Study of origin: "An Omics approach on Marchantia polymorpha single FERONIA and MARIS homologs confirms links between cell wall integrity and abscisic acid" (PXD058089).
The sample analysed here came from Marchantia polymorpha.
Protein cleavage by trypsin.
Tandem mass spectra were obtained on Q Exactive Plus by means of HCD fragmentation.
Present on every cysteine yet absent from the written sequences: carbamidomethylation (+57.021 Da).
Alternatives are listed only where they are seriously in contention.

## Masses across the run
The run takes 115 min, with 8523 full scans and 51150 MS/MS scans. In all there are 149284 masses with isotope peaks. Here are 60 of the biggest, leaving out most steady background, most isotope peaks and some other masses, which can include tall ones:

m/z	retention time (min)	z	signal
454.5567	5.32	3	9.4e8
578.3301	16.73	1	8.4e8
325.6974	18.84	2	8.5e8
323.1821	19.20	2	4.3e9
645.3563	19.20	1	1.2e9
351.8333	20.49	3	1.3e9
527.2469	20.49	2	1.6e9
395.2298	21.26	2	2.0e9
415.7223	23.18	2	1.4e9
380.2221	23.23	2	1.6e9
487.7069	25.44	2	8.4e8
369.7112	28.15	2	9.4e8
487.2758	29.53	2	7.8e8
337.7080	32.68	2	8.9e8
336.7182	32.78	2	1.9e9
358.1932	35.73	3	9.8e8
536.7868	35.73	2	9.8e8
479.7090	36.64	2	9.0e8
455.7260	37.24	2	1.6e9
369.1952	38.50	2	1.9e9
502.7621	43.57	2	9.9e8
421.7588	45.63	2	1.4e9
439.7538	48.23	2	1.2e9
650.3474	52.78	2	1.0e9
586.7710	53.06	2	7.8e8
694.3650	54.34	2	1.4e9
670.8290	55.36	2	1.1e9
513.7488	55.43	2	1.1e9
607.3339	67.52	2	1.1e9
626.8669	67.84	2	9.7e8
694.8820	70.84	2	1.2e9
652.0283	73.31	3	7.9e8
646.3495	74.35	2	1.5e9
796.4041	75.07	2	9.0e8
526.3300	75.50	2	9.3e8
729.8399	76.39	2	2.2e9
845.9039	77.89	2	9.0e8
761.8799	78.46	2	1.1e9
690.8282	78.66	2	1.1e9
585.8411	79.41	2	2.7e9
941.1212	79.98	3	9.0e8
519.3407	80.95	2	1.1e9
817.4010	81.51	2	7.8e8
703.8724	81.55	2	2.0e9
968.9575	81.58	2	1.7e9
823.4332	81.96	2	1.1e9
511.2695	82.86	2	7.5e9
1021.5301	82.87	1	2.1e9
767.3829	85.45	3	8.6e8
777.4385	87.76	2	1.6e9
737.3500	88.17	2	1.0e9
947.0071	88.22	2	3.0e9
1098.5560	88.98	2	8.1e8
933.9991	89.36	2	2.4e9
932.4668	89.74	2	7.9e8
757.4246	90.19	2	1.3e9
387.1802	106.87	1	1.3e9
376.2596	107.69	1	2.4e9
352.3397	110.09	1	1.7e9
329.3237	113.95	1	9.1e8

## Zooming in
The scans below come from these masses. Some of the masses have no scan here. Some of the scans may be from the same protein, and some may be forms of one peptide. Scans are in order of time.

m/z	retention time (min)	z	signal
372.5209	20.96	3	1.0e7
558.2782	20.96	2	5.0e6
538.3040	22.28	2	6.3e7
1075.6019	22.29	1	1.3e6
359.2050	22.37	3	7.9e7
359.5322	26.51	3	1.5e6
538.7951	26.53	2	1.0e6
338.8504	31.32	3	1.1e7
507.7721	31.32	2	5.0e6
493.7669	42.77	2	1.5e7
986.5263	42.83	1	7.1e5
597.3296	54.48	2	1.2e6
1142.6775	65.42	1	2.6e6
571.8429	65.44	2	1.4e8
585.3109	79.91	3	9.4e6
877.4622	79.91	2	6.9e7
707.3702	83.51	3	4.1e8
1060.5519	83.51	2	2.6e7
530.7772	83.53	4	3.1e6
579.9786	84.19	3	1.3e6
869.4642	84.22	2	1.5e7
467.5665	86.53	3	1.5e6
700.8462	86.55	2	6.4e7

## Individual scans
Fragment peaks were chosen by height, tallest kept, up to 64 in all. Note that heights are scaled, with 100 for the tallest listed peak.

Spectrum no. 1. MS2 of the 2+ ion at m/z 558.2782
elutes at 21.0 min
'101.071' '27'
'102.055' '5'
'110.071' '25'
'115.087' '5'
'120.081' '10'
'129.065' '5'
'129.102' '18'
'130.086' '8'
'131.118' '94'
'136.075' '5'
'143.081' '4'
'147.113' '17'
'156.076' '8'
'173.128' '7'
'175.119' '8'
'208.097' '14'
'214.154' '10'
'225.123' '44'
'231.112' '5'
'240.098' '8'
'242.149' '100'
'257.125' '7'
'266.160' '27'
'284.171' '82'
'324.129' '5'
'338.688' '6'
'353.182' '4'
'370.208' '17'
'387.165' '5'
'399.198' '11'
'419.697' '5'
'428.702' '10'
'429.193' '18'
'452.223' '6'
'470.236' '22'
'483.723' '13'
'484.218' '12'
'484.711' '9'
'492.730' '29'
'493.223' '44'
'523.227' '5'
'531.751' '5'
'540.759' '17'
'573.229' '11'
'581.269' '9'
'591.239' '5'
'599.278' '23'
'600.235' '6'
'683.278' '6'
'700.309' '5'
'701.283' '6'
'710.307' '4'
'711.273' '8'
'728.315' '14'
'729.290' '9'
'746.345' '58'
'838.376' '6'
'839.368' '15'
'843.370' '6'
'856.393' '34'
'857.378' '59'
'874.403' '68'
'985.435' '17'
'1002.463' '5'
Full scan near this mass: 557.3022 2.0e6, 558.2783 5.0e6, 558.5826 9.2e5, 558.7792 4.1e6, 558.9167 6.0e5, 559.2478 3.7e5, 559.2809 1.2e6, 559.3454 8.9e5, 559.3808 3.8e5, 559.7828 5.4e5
Fragment matches:
147.113,y1
284.171,y2
399.198,y3
470.236,y4
599.278,y5
746.345,y6
874.403,y7
1002.463,y8
242.149,b2
370.208,b3
129.102,y1-18
130.086,y1-17
266.160,y2-18
452.223,y4-18
581.269,y5-18
856.393,y7-18
857.378,y7-17
428.702,y7-18^2
429.193,y7-17^2
985.435,y8-17
492.730,y8-18^2
493.223,y8-17^2
225.123,b2-17
353.182,b3-17
214.154,a2
257.125,int. QQ
324.129,int. ADH
101.071,immonium Q
102.055,immonium E
110.071,immonium H
120.081,immonium F
Peptide: LQQFEADHK
Conf.: firm

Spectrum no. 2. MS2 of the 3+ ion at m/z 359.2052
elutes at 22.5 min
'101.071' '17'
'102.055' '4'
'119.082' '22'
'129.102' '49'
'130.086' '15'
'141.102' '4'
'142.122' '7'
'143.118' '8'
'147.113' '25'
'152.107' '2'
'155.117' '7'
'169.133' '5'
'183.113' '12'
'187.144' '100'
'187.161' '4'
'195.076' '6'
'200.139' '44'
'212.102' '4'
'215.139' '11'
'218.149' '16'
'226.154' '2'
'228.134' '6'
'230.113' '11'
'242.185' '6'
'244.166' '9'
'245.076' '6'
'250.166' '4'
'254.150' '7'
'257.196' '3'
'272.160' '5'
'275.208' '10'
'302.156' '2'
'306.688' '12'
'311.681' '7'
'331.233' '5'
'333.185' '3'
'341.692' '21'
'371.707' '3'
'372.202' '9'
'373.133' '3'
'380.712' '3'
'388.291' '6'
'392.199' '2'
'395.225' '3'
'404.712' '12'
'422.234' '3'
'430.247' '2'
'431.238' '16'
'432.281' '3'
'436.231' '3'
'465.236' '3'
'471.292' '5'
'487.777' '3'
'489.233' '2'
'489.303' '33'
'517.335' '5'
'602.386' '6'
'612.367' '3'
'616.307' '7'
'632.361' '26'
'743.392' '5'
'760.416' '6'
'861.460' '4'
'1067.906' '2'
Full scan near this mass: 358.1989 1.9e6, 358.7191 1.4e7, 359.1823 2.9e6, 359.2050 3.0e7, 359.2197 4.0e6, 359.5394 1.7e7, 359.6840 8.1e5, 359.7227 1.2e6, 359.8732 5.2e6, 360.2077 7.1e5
Fragment matches:
147.113,y1
275.208,y2
388.291,y3
517.335,y4
632.361,y5
760.416,y6
380.712,y6^2
861.460,y7
431.238,y7^2
487.777,y8^2
215.139,b2
129.102,y1-18
130.086,y1-17
257.196,y2-18
250.166,y4-18^2
743.392,y6-17
371.707,y6-18^2
372.202,y6-17^2
422.234,y7-18^2
187.144,a2
373.133,int. QDE
101.071,immonium Q
102.055,immonium E
Peptide: TLTQDELKK
Conf.: firm

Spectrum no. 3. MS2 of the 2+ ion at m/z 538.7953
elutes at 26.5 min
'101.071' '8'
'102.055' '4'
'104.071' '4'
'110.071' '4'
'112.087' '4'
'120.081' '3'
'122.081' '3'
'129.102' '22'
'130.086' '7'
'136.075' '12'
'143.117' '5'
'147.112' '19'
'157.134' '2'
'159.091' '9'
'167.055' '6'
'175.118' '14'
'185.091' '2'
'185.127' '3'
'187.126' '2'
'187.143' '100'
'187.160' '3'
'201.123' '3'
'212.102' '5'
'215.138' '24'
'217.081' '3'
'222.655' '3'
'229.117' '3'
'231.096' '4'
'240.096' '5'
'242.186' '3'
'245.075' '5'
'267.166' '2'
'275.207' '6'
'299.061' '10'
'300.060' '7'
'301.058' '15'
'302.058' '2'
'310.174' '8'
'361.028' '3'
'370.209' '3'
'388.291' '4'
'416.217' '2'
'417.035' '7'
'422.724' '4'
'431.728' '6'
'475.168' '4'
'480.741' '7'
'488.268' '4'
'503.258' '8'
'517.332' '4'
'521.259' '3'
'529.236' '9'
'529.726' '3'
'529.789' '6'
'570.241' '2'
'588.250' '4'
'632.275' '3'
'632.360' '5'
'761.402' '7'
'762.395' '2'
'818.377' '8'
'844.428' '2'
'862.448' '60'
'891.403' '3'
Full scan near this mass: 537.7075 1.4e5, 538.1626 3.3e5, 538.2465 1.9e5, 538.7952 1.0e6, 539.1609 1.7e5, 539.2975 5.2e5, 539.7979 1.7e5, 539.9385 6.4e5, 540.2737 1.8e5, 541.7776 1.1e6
Against scan 2, the neutral mass is about 0.98 Da heavier. Recurring here: scan 2's b2, y1, y2, y3, y4 and y5. Shifted by that mass, divided by the ion's charge: scan 2's y6 to 761.402, y7 to 862.448, y7^2 to 431.728, y8^2 to 488.268.
Fragment matches:
147.112,y1
275.207,y2
388.291,y3
517.332,y4
632.360,y5
761.402,y6
862.448,y7
431.728,y7^2
488.268,y8^2
215.138,b2
129.102,y1-18
130.086,y1-17
422.724,y7-18^2
187.143,a2
529.789,prec-18^2
217.081,int. Q[Deamidated]D-28
231.096,int. TQ[Deamidated]
242.186,int. LK
245.075,int. Q[Deamidated]D
475.168,int. TQ[Deamidated]DE
102.055,immonium E
Peptide: TLTQ[Deamidated]DELKK
Conf.: firm

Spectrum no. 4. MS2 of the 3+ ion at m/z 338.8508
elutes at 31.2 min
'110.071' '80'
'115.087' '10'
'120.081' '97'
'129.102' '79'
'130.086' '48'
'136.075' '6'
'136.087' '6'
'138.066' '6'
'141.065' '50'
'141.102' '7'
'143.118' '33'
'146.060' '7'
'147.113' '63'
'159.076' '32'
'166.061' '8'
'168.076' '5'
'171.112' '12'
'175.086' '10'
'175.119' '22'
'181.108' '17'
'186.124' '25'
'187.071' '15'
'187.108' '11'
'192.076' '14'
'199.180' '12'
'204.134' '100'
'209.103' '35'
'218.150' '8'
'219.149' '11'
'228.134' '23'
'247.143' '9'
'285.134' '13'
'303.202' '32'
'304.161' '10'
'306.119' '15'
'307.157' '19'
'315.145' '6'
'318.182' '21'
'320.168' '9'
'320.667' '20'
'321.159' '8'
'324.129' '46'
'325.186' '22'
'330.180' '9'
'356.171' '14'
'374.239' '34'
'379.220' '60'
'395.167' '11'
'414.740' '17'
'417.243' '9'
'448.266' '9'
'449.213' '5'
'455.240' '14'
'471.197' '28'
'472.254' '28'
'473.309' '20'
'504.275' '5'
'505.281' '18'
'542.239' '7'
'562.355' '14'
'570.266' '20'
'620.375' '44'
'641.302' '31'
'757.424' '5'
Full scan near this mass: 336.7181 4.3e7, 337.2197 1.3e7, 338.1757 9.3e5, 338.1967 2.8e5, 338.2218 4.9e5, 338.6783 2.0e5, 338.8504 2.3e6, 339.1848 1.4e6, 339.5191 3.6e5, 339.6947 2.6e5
Fragment matches:
147.113,y1
204.134,y2
303.202,y3
374.239,y4
473.309,y5
620.375,y6
379.220,y7^2
414.740,y8^2
472.254,y9^2
187.071,b2
395.167,b4
542.239,b5
641.302,b6
321.159,b6^2
129.102,y1-18
130.086,y1-17
186.124,y2-18
187.108,y2-17
159.076,a2
143.118,int. VA-28
171.112,int. VA
181.108,int. AH-28
209.103,int. AH
219.149,int. FV-28
228.134,int. AVG
247.143,int. FV
285.134,int. HF
318.182,int. FVA
324.129,int. DAH
356.171,int. AHF
455.240,int. AHFV
471.197,int. DAHF
110.071,immonium H
120.081,immonium F
Peptide: ADAHFVAVGK
Conf.: firm

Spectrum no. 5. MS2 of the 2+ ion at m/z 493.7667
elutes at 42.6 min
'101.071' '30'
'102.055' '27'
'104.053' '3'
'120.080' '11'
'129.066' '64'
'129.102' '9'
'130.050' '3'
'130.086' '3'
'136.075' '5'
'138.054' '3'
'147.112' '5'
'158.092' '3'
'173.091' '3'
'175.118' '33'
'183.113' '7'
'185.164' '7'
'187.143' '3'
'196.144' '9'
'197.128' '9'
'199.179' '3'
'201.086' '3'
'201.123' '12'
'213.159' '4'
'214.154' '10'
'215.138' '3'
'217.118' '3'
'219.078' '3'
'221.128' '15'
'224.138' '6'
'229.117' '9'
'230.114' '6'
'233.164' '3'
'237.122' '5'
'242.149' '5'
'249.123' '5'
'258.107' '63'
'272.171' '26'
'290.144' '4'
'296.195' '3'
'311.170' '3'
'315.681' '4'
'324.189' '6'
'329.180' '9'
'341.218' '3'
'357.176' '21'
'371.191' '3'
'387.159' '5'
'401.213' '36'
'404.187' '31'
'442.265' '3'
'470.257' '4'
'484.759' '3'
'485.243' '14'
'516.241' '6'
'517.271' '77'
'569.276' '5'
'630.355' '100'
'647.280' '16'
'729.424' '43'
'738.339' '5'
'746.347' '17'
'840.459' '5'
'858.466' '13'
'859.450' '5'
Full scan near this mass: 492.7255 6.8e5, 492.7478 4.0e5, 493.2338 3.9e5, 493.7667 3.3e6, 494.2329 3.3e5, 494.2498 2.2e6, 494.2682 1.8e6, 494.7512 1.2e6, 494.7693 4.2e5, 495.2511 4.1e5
Fragment matches:
175.118,y1
290.144,y2
404.187,y3
517.271,y4
630.355,y5
315.681,y5^2
729.424,y6
858.466,y7
129.066,b2
258.107,b3
357.176,b4
470.257,b5
158.092,y1-17
387.159,y3-17
840.459,y7-18
101.071,a2
230.114,a3
329.180,a4
442.265,a5
484.759,prec-18^2
173.091,int. AE-28
185.164,int. VI-28
201.086,int. AE
201.123,int. EV-28
213.159,int. VI
229.117,int. EV
102.055,immonium E
Peptide: GAEVILNDR
Conf.: firm
Likely interfering peptide: QLVMDPER [z=2] - b2 242.149, b3 341.218, y3 401.213, y4 516.241, y5 647.280, y6 746.347

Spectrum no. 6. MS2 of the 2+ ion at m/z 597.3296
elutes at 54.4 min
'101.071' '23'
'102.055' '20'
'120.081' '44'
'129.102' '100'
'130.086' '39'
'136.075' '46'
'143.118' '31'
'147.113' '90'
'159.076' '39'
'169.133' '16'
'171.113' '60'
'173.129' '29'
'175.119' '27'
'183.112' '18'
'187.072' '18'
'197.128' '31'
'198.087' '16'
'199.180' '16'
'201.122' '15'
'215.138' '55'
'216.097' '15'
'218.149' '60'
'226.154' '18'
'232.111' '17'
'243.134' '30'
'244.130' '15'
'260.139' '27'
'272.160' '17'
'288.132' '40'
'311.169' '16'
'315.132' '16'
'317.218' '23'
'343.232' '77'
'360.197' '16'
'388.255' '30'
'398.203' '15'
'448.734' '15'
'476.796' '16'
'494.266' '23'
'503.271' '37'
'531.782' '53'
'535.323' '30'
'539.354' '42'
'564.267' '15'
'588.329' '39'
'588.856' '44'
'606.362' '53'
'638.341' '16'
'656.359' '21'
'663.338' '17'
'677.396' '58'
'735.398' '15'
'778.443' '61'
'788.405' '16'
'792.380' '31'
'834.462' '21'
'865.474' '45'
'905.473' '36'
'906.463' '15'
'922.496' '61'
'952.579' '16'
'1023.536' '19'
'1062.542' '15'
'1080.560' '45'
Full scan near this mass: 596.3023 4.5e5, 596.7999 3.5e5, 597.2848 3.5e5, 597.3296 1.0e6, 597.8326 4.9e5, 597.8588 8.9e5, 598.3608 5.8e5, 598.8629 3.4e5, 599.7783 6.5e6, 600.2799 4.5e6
Fragment matches:
147.113,y1
218.149,y2
317.218,y3
388.255,y4
535.323,y5
606.362,y6
677.396,y7
778.443,y8
865.474,y9
922.496,y10
1023.536,y11
1080.560,y12
171.113,b2
272.160,b3
129.102,y1-18
130.086,y1-17
201.122,y2-17
905.473,y10-17
503.271,y11-18^2
1062.542,y12-18
531.782,y12-18^2
311.169,b4-18
398.203,b5-18
143.118,a2
588.329,prec-18^2
159.076,int. GT
198.087,int. GTG-18
216.097,int. GTG
244.130,int. TAA
120.081,immonium F
Peptide: LGTGSTAAFAVAK
Conf.: firm

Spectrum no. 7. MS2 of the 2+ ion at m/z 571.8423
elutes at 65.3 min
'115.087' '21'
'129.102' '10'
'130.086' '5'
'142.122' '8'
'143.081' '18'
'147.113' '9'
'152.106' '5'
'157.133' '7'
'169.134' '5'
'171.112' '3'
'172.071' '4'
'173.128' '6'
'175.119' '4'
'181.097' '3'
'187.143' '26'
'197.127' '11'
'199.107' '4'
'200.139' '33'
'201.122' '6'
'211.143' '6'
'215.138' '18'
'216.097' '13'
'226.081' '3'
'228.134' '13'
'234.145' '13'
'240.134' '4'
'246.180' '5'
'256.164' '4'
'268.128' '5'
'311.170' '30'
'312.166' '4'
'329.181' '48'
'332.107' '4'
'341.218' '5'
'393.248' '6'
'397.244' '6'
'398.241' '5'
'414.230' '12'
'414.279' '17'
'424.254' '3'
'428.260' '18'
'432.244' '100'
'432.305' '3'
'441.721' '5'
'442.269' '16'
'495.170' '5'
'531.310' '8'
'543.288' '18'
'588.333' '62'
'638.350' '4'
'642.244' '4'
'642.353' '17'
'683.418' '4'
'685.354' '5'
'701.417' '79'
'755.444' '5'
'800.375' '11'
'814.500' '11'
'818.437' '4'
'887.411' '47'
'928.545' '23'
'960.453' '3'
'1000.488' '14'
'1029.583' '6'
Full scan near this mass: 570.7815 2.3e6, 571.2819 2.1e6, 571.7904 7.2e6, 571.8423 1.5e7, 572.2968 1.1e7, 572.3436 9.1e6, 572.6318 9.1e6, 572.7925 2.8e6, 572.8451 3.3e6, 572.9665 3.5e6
Fragment matches:
147.113,y1
234.145,y2
432.244,y4
531.310,y5
588.333,y6
701.417,y7
814.500,y8
928.545,y9
1029.583,y10
215.138,b2
329.181,b3
442.269,b4
129.102,y1-18
130.086,y1-17
414.230,y4-18
197.127,b2-18
311.170,b3-18
424.254,b4-18
187.143,a2
171.112,int. IG
181.097,int. PT-18
199.107,int. PT
200.139,int. NI-28
216.097,int. TN
228.134,int. NI
341.218,int. NII
398.241,int. NIIG
Peptide: LTNIIGVPTSK
Conf.: firm
Likely interfering peptide: EKLEAAGCTLVDVPGR [z=3] - y1 175.119, y4 428.260, y5 543.288, y6 642.353, y7 755.444

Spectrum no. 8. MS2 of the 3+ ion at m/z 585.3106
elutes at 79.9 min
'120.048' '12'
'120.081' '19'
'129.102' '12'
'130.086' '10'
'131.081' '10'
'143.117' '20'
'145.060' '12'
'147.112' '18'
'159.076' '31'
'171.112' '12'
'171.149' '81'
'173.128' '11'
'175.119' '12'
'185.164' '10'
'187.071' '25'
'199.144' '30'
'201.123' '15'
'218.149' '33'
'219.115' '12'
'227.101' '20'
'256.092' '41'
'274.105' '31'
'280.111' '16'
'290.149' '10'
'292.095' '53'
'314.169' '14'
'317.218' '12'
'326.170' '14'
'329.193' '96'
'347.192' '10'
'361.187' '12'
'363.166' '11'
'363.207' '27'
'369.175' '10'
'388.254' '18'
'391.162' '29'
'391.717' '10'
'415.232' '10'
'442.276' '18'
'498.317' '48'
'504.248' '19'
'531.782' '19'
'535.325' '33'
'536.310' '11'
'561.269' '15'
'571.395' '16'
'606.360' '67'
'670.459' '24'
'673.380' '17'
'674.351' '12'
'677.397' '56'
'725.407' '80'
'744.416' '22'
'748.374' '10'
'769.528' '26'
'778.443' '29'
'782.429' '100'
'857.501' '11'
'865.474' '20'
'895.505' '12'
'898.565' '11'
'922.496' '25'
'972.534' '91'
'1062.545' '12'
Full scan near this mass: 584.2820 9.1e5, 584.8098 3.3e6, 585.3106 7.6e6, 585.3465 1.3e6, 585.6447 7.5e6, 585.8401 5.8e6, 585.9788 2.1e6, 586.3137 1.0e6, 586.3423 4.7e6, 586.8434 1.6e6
Compared with scan 6, the neutral mass is about 560.27 Da heavier. Shared peaks include scan 6's y3, y4, y5, y6, y7, y8, y9 and y10.
Fragment matches:
147.112,y1
218.149,y2
317.218,y3
388.254,y4
535.325,y5
606.360,y6
677.397,y7
778.443,y8
865.474,y9
922.496,y10
145.060,b2
292.095,b3
391.162,b4
504.248,b5
561.269,b6
674.351,b7
129.102,y1-18
130.086,y1-17
201.123,y2-17
1062.545,y12-18
531.782,y12-18^2
673.380,y15-18^2
363.166,a4
290.149,int. AAF
361.187,int. AAFA
120.081,immonium F
Peptide: SGM[Oxidation]VLGLGTGSTAAFAVAK
Conf.: firm
Likely interfering peptide: VVDLANLVAEK [z=2] - b2 199.144, b3 314.169, y3 347.192, y8 857.501, y9 972.534

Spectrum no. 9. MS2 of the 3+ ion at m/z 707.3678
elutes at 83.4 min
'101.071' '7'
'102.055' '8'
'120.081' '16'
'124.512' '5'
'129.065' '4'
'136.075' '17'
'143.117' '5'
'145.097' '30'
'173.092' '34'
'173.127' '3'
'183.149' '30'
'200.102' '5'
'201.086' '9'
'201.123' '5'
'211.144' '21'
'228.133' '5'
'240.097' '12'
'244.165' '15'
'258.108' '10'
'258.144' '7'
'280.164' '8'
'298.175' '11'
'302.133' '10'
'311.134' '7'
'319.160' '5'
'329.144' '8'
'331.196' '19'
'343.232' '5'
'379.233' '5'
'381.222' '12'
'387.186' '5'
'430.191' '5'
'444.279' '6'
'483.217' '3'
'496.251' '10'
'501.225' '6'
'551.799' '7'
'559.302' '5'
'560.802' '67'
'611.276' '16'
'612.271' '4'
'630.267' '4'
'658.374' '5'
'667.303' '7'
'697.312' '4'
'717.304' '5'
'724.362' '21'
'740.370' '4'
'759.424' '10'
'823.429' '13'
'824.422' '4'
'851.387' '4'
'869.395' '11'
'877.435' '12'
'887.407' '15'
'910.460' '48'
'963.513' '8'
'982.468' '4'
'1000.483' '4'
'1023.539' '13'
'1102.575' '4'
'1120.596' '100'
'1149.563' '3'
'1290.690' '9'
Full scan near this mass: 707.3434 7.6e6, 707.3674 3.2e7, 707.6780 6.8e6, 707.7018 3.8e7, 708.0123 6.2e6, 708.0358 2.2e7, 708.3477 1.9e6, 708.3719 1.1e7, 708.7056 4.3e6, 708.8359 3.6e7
Fragment matches:
244.165,y2
381.222,y3
496.251,y4
611.276,y5
724.362,y6
823.429,y7
910.460,y8
1023.539,y9
1120.596,y10
560.802,y10^2
1290.690,y12
173.092,b2
302.133,b3
430.191,b4
501.225,b5
630.267,b6
717.304,b7
887.407,b9
1000.483,b10
1102.575,y10-18
551.799,y10-18^2
483.217,b5-18
869.395,b9-18
982.468,b10-18
145.097,a2
173.127,int. SL-28
183.149,int. IP-28
200.102,int. QA
201.086,int. AE
201.123,int. SL
211.144,int. IP
240.097,int. EQ-18
258.108,int. EQ
258.144,int. SLG
280.164,int. PLS-18
298.175,int. PLS
311.134,int. AEQ-18
329.144,int. AEQ
387.186,int. ESLG
101.071,immonium Q
102.055,immonium E
Peptide: TAEQAESLGIPLSVLDDHPK
Conf.: firm
Likely interfering peptide: VQSGFTTYSGEGFTVDLPSK [z=3] - b2 228.133, y3 331.196, y4 444.279, y6 658.374, y7 759.424, y9 963.513

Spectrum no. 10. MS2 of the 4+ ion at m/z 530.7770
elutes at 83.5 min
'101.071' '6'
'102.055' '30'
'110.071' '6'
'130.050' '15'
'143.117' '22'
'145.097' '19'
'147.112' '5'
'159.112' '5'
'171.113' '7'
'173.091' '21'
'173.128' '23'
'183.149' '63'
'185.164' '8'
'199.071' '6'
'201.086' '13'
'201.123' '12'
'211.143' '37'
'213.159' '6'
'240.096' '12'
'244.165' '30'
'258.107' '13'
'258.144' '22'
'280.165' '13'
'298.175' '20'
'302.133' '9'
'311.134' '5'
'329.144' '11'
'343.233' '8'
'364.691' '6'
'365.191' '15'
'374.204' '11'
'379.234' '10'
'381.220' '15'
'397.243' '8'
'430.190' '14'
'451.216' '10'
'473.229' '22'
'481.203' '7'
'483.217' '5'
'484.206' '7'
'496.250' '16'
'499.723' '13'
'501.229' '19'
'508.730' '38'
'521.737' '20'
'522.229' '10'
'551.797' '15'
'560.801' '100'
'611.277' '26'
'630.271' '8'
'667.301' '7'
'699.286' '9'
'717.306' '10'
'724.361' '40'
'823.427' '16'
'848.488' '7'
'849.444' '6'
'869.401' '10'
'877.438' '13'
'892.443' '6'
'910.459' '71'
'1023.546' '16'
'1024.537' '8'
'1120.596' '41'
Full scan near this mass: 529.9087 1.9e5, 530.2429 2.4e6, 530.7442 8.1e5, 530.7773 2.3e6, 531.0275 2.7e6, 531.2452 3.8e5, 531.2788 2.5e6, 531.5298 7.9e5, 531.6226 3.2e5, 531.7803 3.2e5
The same neutral mass as scan 9, at another charge and at about the same time. Shared peaks include that scan's y4, y5, y6, y7, y8, y9, y10 and y10^2.
Fragment matches:
147.112,y1
244.165,y2
381.220,y3
496.250,y4
611.277,y5
724.361,y6
823.427,y7
910.459,y8
1023.546,y9
1120.596,y10
560.801,y10^2
374.204,y10^3
173.091,b2
302.133,b3
430.190,b4
501.229,b5
630.271,b6
717.306,b7
892.443,y8-18
551.797,y10-18^2
483.217,b5-18
484.206,b5-17
699.286,b7-18
869.401,b9-18
145.097,a2
143.117,int. LG-28
171.113,int. LG
173.128,int. SL-28
183.149,int. IP-28
185.164,int. VL-28
201.086,int. AE
201.123,int. SL
211.143,int. IP
213.159,int. VL
240.096,int. EQ-18
258.107,int. EQ
258.144,int. SLG
280.165,int. PLS-18
298.175,int. PLS
311.134,int. AEQ-18
329.144,int. AEQ
397.243,int. PLSV
481.203,int. LDDH
101.071,immonium Q
102.055,immonium E
110.071,immonium H
Peptide: TAEQAESLGIPLSVLDDHPK
Conf.: firm

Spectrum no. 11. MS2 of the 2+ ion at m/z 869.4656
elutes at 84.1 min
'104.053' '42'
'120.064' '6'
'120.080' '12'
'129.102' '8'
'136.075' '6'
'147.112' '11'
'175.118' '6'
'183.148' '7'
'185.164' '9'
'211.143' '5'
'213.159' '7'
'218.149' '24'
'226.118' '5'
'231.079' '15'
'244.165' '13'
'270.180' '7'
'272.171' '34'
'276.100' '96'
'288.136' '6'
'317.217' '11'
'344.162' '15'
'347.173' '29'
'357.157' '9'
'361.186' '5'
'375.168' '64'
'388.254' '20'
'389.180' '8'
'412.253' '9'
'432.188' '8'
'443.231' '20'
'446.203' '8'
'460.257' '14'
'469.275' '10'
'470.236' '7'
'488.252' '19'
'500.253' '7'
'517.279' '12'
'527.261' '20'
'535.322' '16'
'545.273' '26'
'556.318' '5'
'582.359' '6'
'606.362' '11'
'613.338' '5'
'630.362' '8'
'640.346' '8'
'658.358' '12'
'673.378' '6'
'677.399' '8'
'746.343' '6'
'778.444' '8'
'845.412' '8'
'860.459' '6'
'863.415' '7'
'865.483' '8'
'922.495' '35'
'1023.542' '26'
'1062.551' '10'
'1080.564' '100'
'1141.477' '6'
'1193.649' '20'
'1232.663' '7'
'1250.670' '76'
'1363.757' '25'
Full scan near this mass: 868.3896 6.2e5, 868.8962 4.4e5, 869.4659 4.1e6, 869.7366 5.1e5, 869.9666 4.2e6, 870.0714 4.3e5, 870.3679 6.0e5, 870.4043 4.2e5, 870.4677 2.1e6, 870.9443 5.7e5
Compared with scan 8, this peptide measures about 15.99 Da lighter. Recurring here: scan 8's y3, y4, y5, y6, y7, y8, y9 and y10. Shifted by that mass: that scan's b3 to 276.100, b4 to 375.168, b5 to 488.252, b6 to 545.273, b7 to 658.358.
Fragment matches:
147.112,y1
218.149,y2
317.217,y3
388.254,y4
535.322,y5
606.362,y6
677.399,y7
778.444,y8
865.483,y9
922.495,y10
1023.542,y11
1080.564,y12
1193.649,y13
1250.670,y14
1363.757,y15
276.100,b3
375.168,b4
488.252,b5
545.273,b6
658.358,b7
129.102,y1-18
1062.551,y12-18
1232.663,y14-18
673.378,y15-18^2
357.157,b4-18
470.236,b5-18
527.261,b6-18
640.346,b7-18
347.173,a4
460.257,a5
517.279,a6
630.362,a7
860.459,prec-18^2
185.164,int. VL-28
213.159,int. VL
270.180,int. VLG
288.136,int. GMV
361.186,int. AAFA
104.053,immonium M
120.080,immonium F
Peptide: SGMVLGLGTGSTAAFAVAK
Conf.: firm

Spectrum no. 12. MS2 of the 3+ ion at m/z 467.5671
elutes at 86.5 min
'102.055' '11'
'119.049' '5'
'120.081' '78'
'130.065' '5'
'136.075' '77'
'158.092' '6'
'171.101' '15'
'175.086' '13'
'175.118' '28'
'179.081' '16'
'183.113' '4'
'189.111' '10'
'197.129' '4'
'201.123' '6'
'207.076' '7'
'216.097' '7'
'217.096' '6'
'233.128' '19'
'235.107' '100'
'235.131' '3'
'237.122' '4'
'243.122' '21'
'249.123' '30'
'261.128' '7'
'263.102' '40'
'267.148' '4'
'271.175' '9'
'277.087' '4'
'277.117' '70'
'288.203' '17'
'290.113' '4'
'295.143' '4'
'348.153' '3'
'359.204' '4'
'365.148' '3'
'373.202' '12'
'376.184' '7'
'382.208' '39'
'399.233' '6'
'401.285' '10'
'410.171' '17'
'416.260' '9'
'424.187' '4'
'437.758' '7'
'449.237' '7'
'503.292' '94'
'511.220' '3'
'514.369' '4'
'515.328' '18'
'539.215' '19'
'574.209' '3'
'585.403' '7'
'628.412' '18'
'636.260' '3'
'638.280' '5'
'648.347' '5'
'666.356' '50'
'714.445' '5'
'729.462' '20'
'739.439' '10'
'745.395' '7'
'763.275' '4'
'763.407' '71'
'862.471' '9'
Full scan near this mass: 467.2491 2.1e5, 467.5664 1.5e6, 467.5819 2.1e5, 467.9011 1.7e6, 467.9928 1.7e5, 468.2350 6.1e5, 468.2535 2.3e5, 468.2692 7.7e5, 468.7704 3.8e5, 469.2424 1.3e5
Fragment matches:
175.118,y1
288.203,y2
416.260,y3
503.292,y4
666.356,y5
763.407,y6
382.208,y6^2
862.471,y7
263.102,b2
410.171,b3
539.215,b4
638.280,b5
158.092,y1-17
271.175,y2-17
399.233,y3-17
648.347,y5-18
745.395,y6-18
373.202,y6-18^2
235.107,a2
511.220,a4
197.129,int. VP
216.097,int. SQ
249.123,int. FE-28
267.148,int. FF-28
277.117,int. FE
295.143,int. FF
348.153,int. PYS
376.184,int. FEV
424.187,int. FFE
102.055,immonium E
120.081,immonium F
136.075,immonium Y
Peptide: DFFEVPYSQLR
Conf.: firm

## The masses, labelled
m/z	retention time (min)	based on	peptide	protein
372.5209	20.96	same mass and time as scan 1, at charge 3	LQQFEADHK	FAD/NAD(P)-binding domain-containing protein (A0AAF6B495)
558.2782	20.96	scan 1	LQQFEADHK	FAD/NAD(P)-binding domain-containing protein (A0AAF6B495)
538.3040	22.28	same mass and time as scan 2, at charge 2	TLTQDELKK	ribose-5-phosphate isomerase (A0A176VWL8)
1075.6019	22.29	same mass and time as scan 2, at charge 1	TLTQDELKK	ribose-5-phosphate isomerase (A0A176VWL8)
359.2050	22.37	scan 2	TLTQDELKK	ribose-5-phosphate isomerase (A0A176VWL8)
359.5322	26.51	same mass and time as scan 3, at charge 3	TLTQ[Deamidated]DELKK	ribose-5-phosphate isomerase (A0A176VWL8)
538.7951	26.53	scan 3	TLTQ[Deamidated]DELKK	ribose-5-phosphate isomerase (A0A176VWL8)
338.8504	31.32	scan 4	ADAHFVAVGK	FAD/NAD(P)-binding domain-containing protein (A0AAF6B495)
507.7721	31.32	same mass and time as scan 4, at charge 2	ADAHFVAVGK	FAD/NAD(P)-binding domain-containing protein (A0AAF6B495)
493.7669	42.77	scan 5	GAEVILNDR	FAD/NAD(P)-binding domain-containing protein (A0AAF6B495)
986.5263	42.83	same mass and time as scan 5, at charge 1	GAEVILNDR	FAD/NAD(P)-binding domain-containing protein (A0AAF6B495)
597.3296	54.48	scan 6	LGTGSTAAFAVAK	ribose-5-phosphate isomerase (A0A176VWL8)
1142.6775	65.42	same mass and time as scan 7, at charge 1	LTNIIGVPTSK	ribose-5-phosphate isomerase (A0A176VWL8)
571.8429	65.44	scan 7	LTNIIGVPTSK	ribose-5-phosphate isomerase (A0A176VWL8)
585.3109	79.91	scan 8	SGM[Oxidation]VLGLGTGSTAAFAVAK	ribose-5-phosphate isomerase (A0A176VWL8)
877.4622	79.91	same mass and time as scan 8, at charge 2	SGM[Oxidation]VLGLGTGSTAAFAVAK	ribose-5-phosphate isomerase (A0A176VWL8)
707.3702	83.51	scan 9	TAEQAESLGIPLSVLDDHPK	ribose-5-phosphate isomerase (A0A176VWL8)
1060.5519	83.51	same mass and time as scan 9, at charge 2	TAEQAESLGIPLSVLDDHPK	ribose-5-phosphate isomerase (A0A176VWL8)
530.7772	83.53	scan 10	TAEQAESLGIPLSVLDDHPK	ribose-5-phosphate isomerase (A0A176VWL8)
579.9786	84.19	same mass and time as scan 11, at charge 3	SGMVLGLGTGSTAAFAVAK	ribose-5-phosphate isomerase (A0A176VWL8)
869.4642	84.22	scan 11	SGMVLGLGTGSTAAFAVAK	ribose-5-phosphate isomerase (A0A176VWL8)
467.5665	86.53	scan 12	DFFEVPYSQLR	FAD/NAD(P)-binding domain-containing protein (A0AAF6B495)
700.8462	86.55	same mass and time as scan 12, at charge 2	DFFEVPYSQLR	FAD/NAD(P)-binding domain-containing protein (A0AAF6B495)

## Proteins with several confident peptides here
- Scans 1, 4, 5 and 12: 4 peptides of FAD/NAD(P)-binding domain-containing protein (Mp_3g24240, A0AAF6B495). These scans cover residues 37-47, 115-123, 185-193 and 214-223 of its 357 residues.
- Scans 2, 3, 6, 7, 8, 9, 10 and 11: 5 peptides of ribose-5-phosphate isomerase (AXG93_855s1030, A0A176VWL8). These scans cover residues 71-79, 91-109, 119-129 and 131-150 of its 307 residues.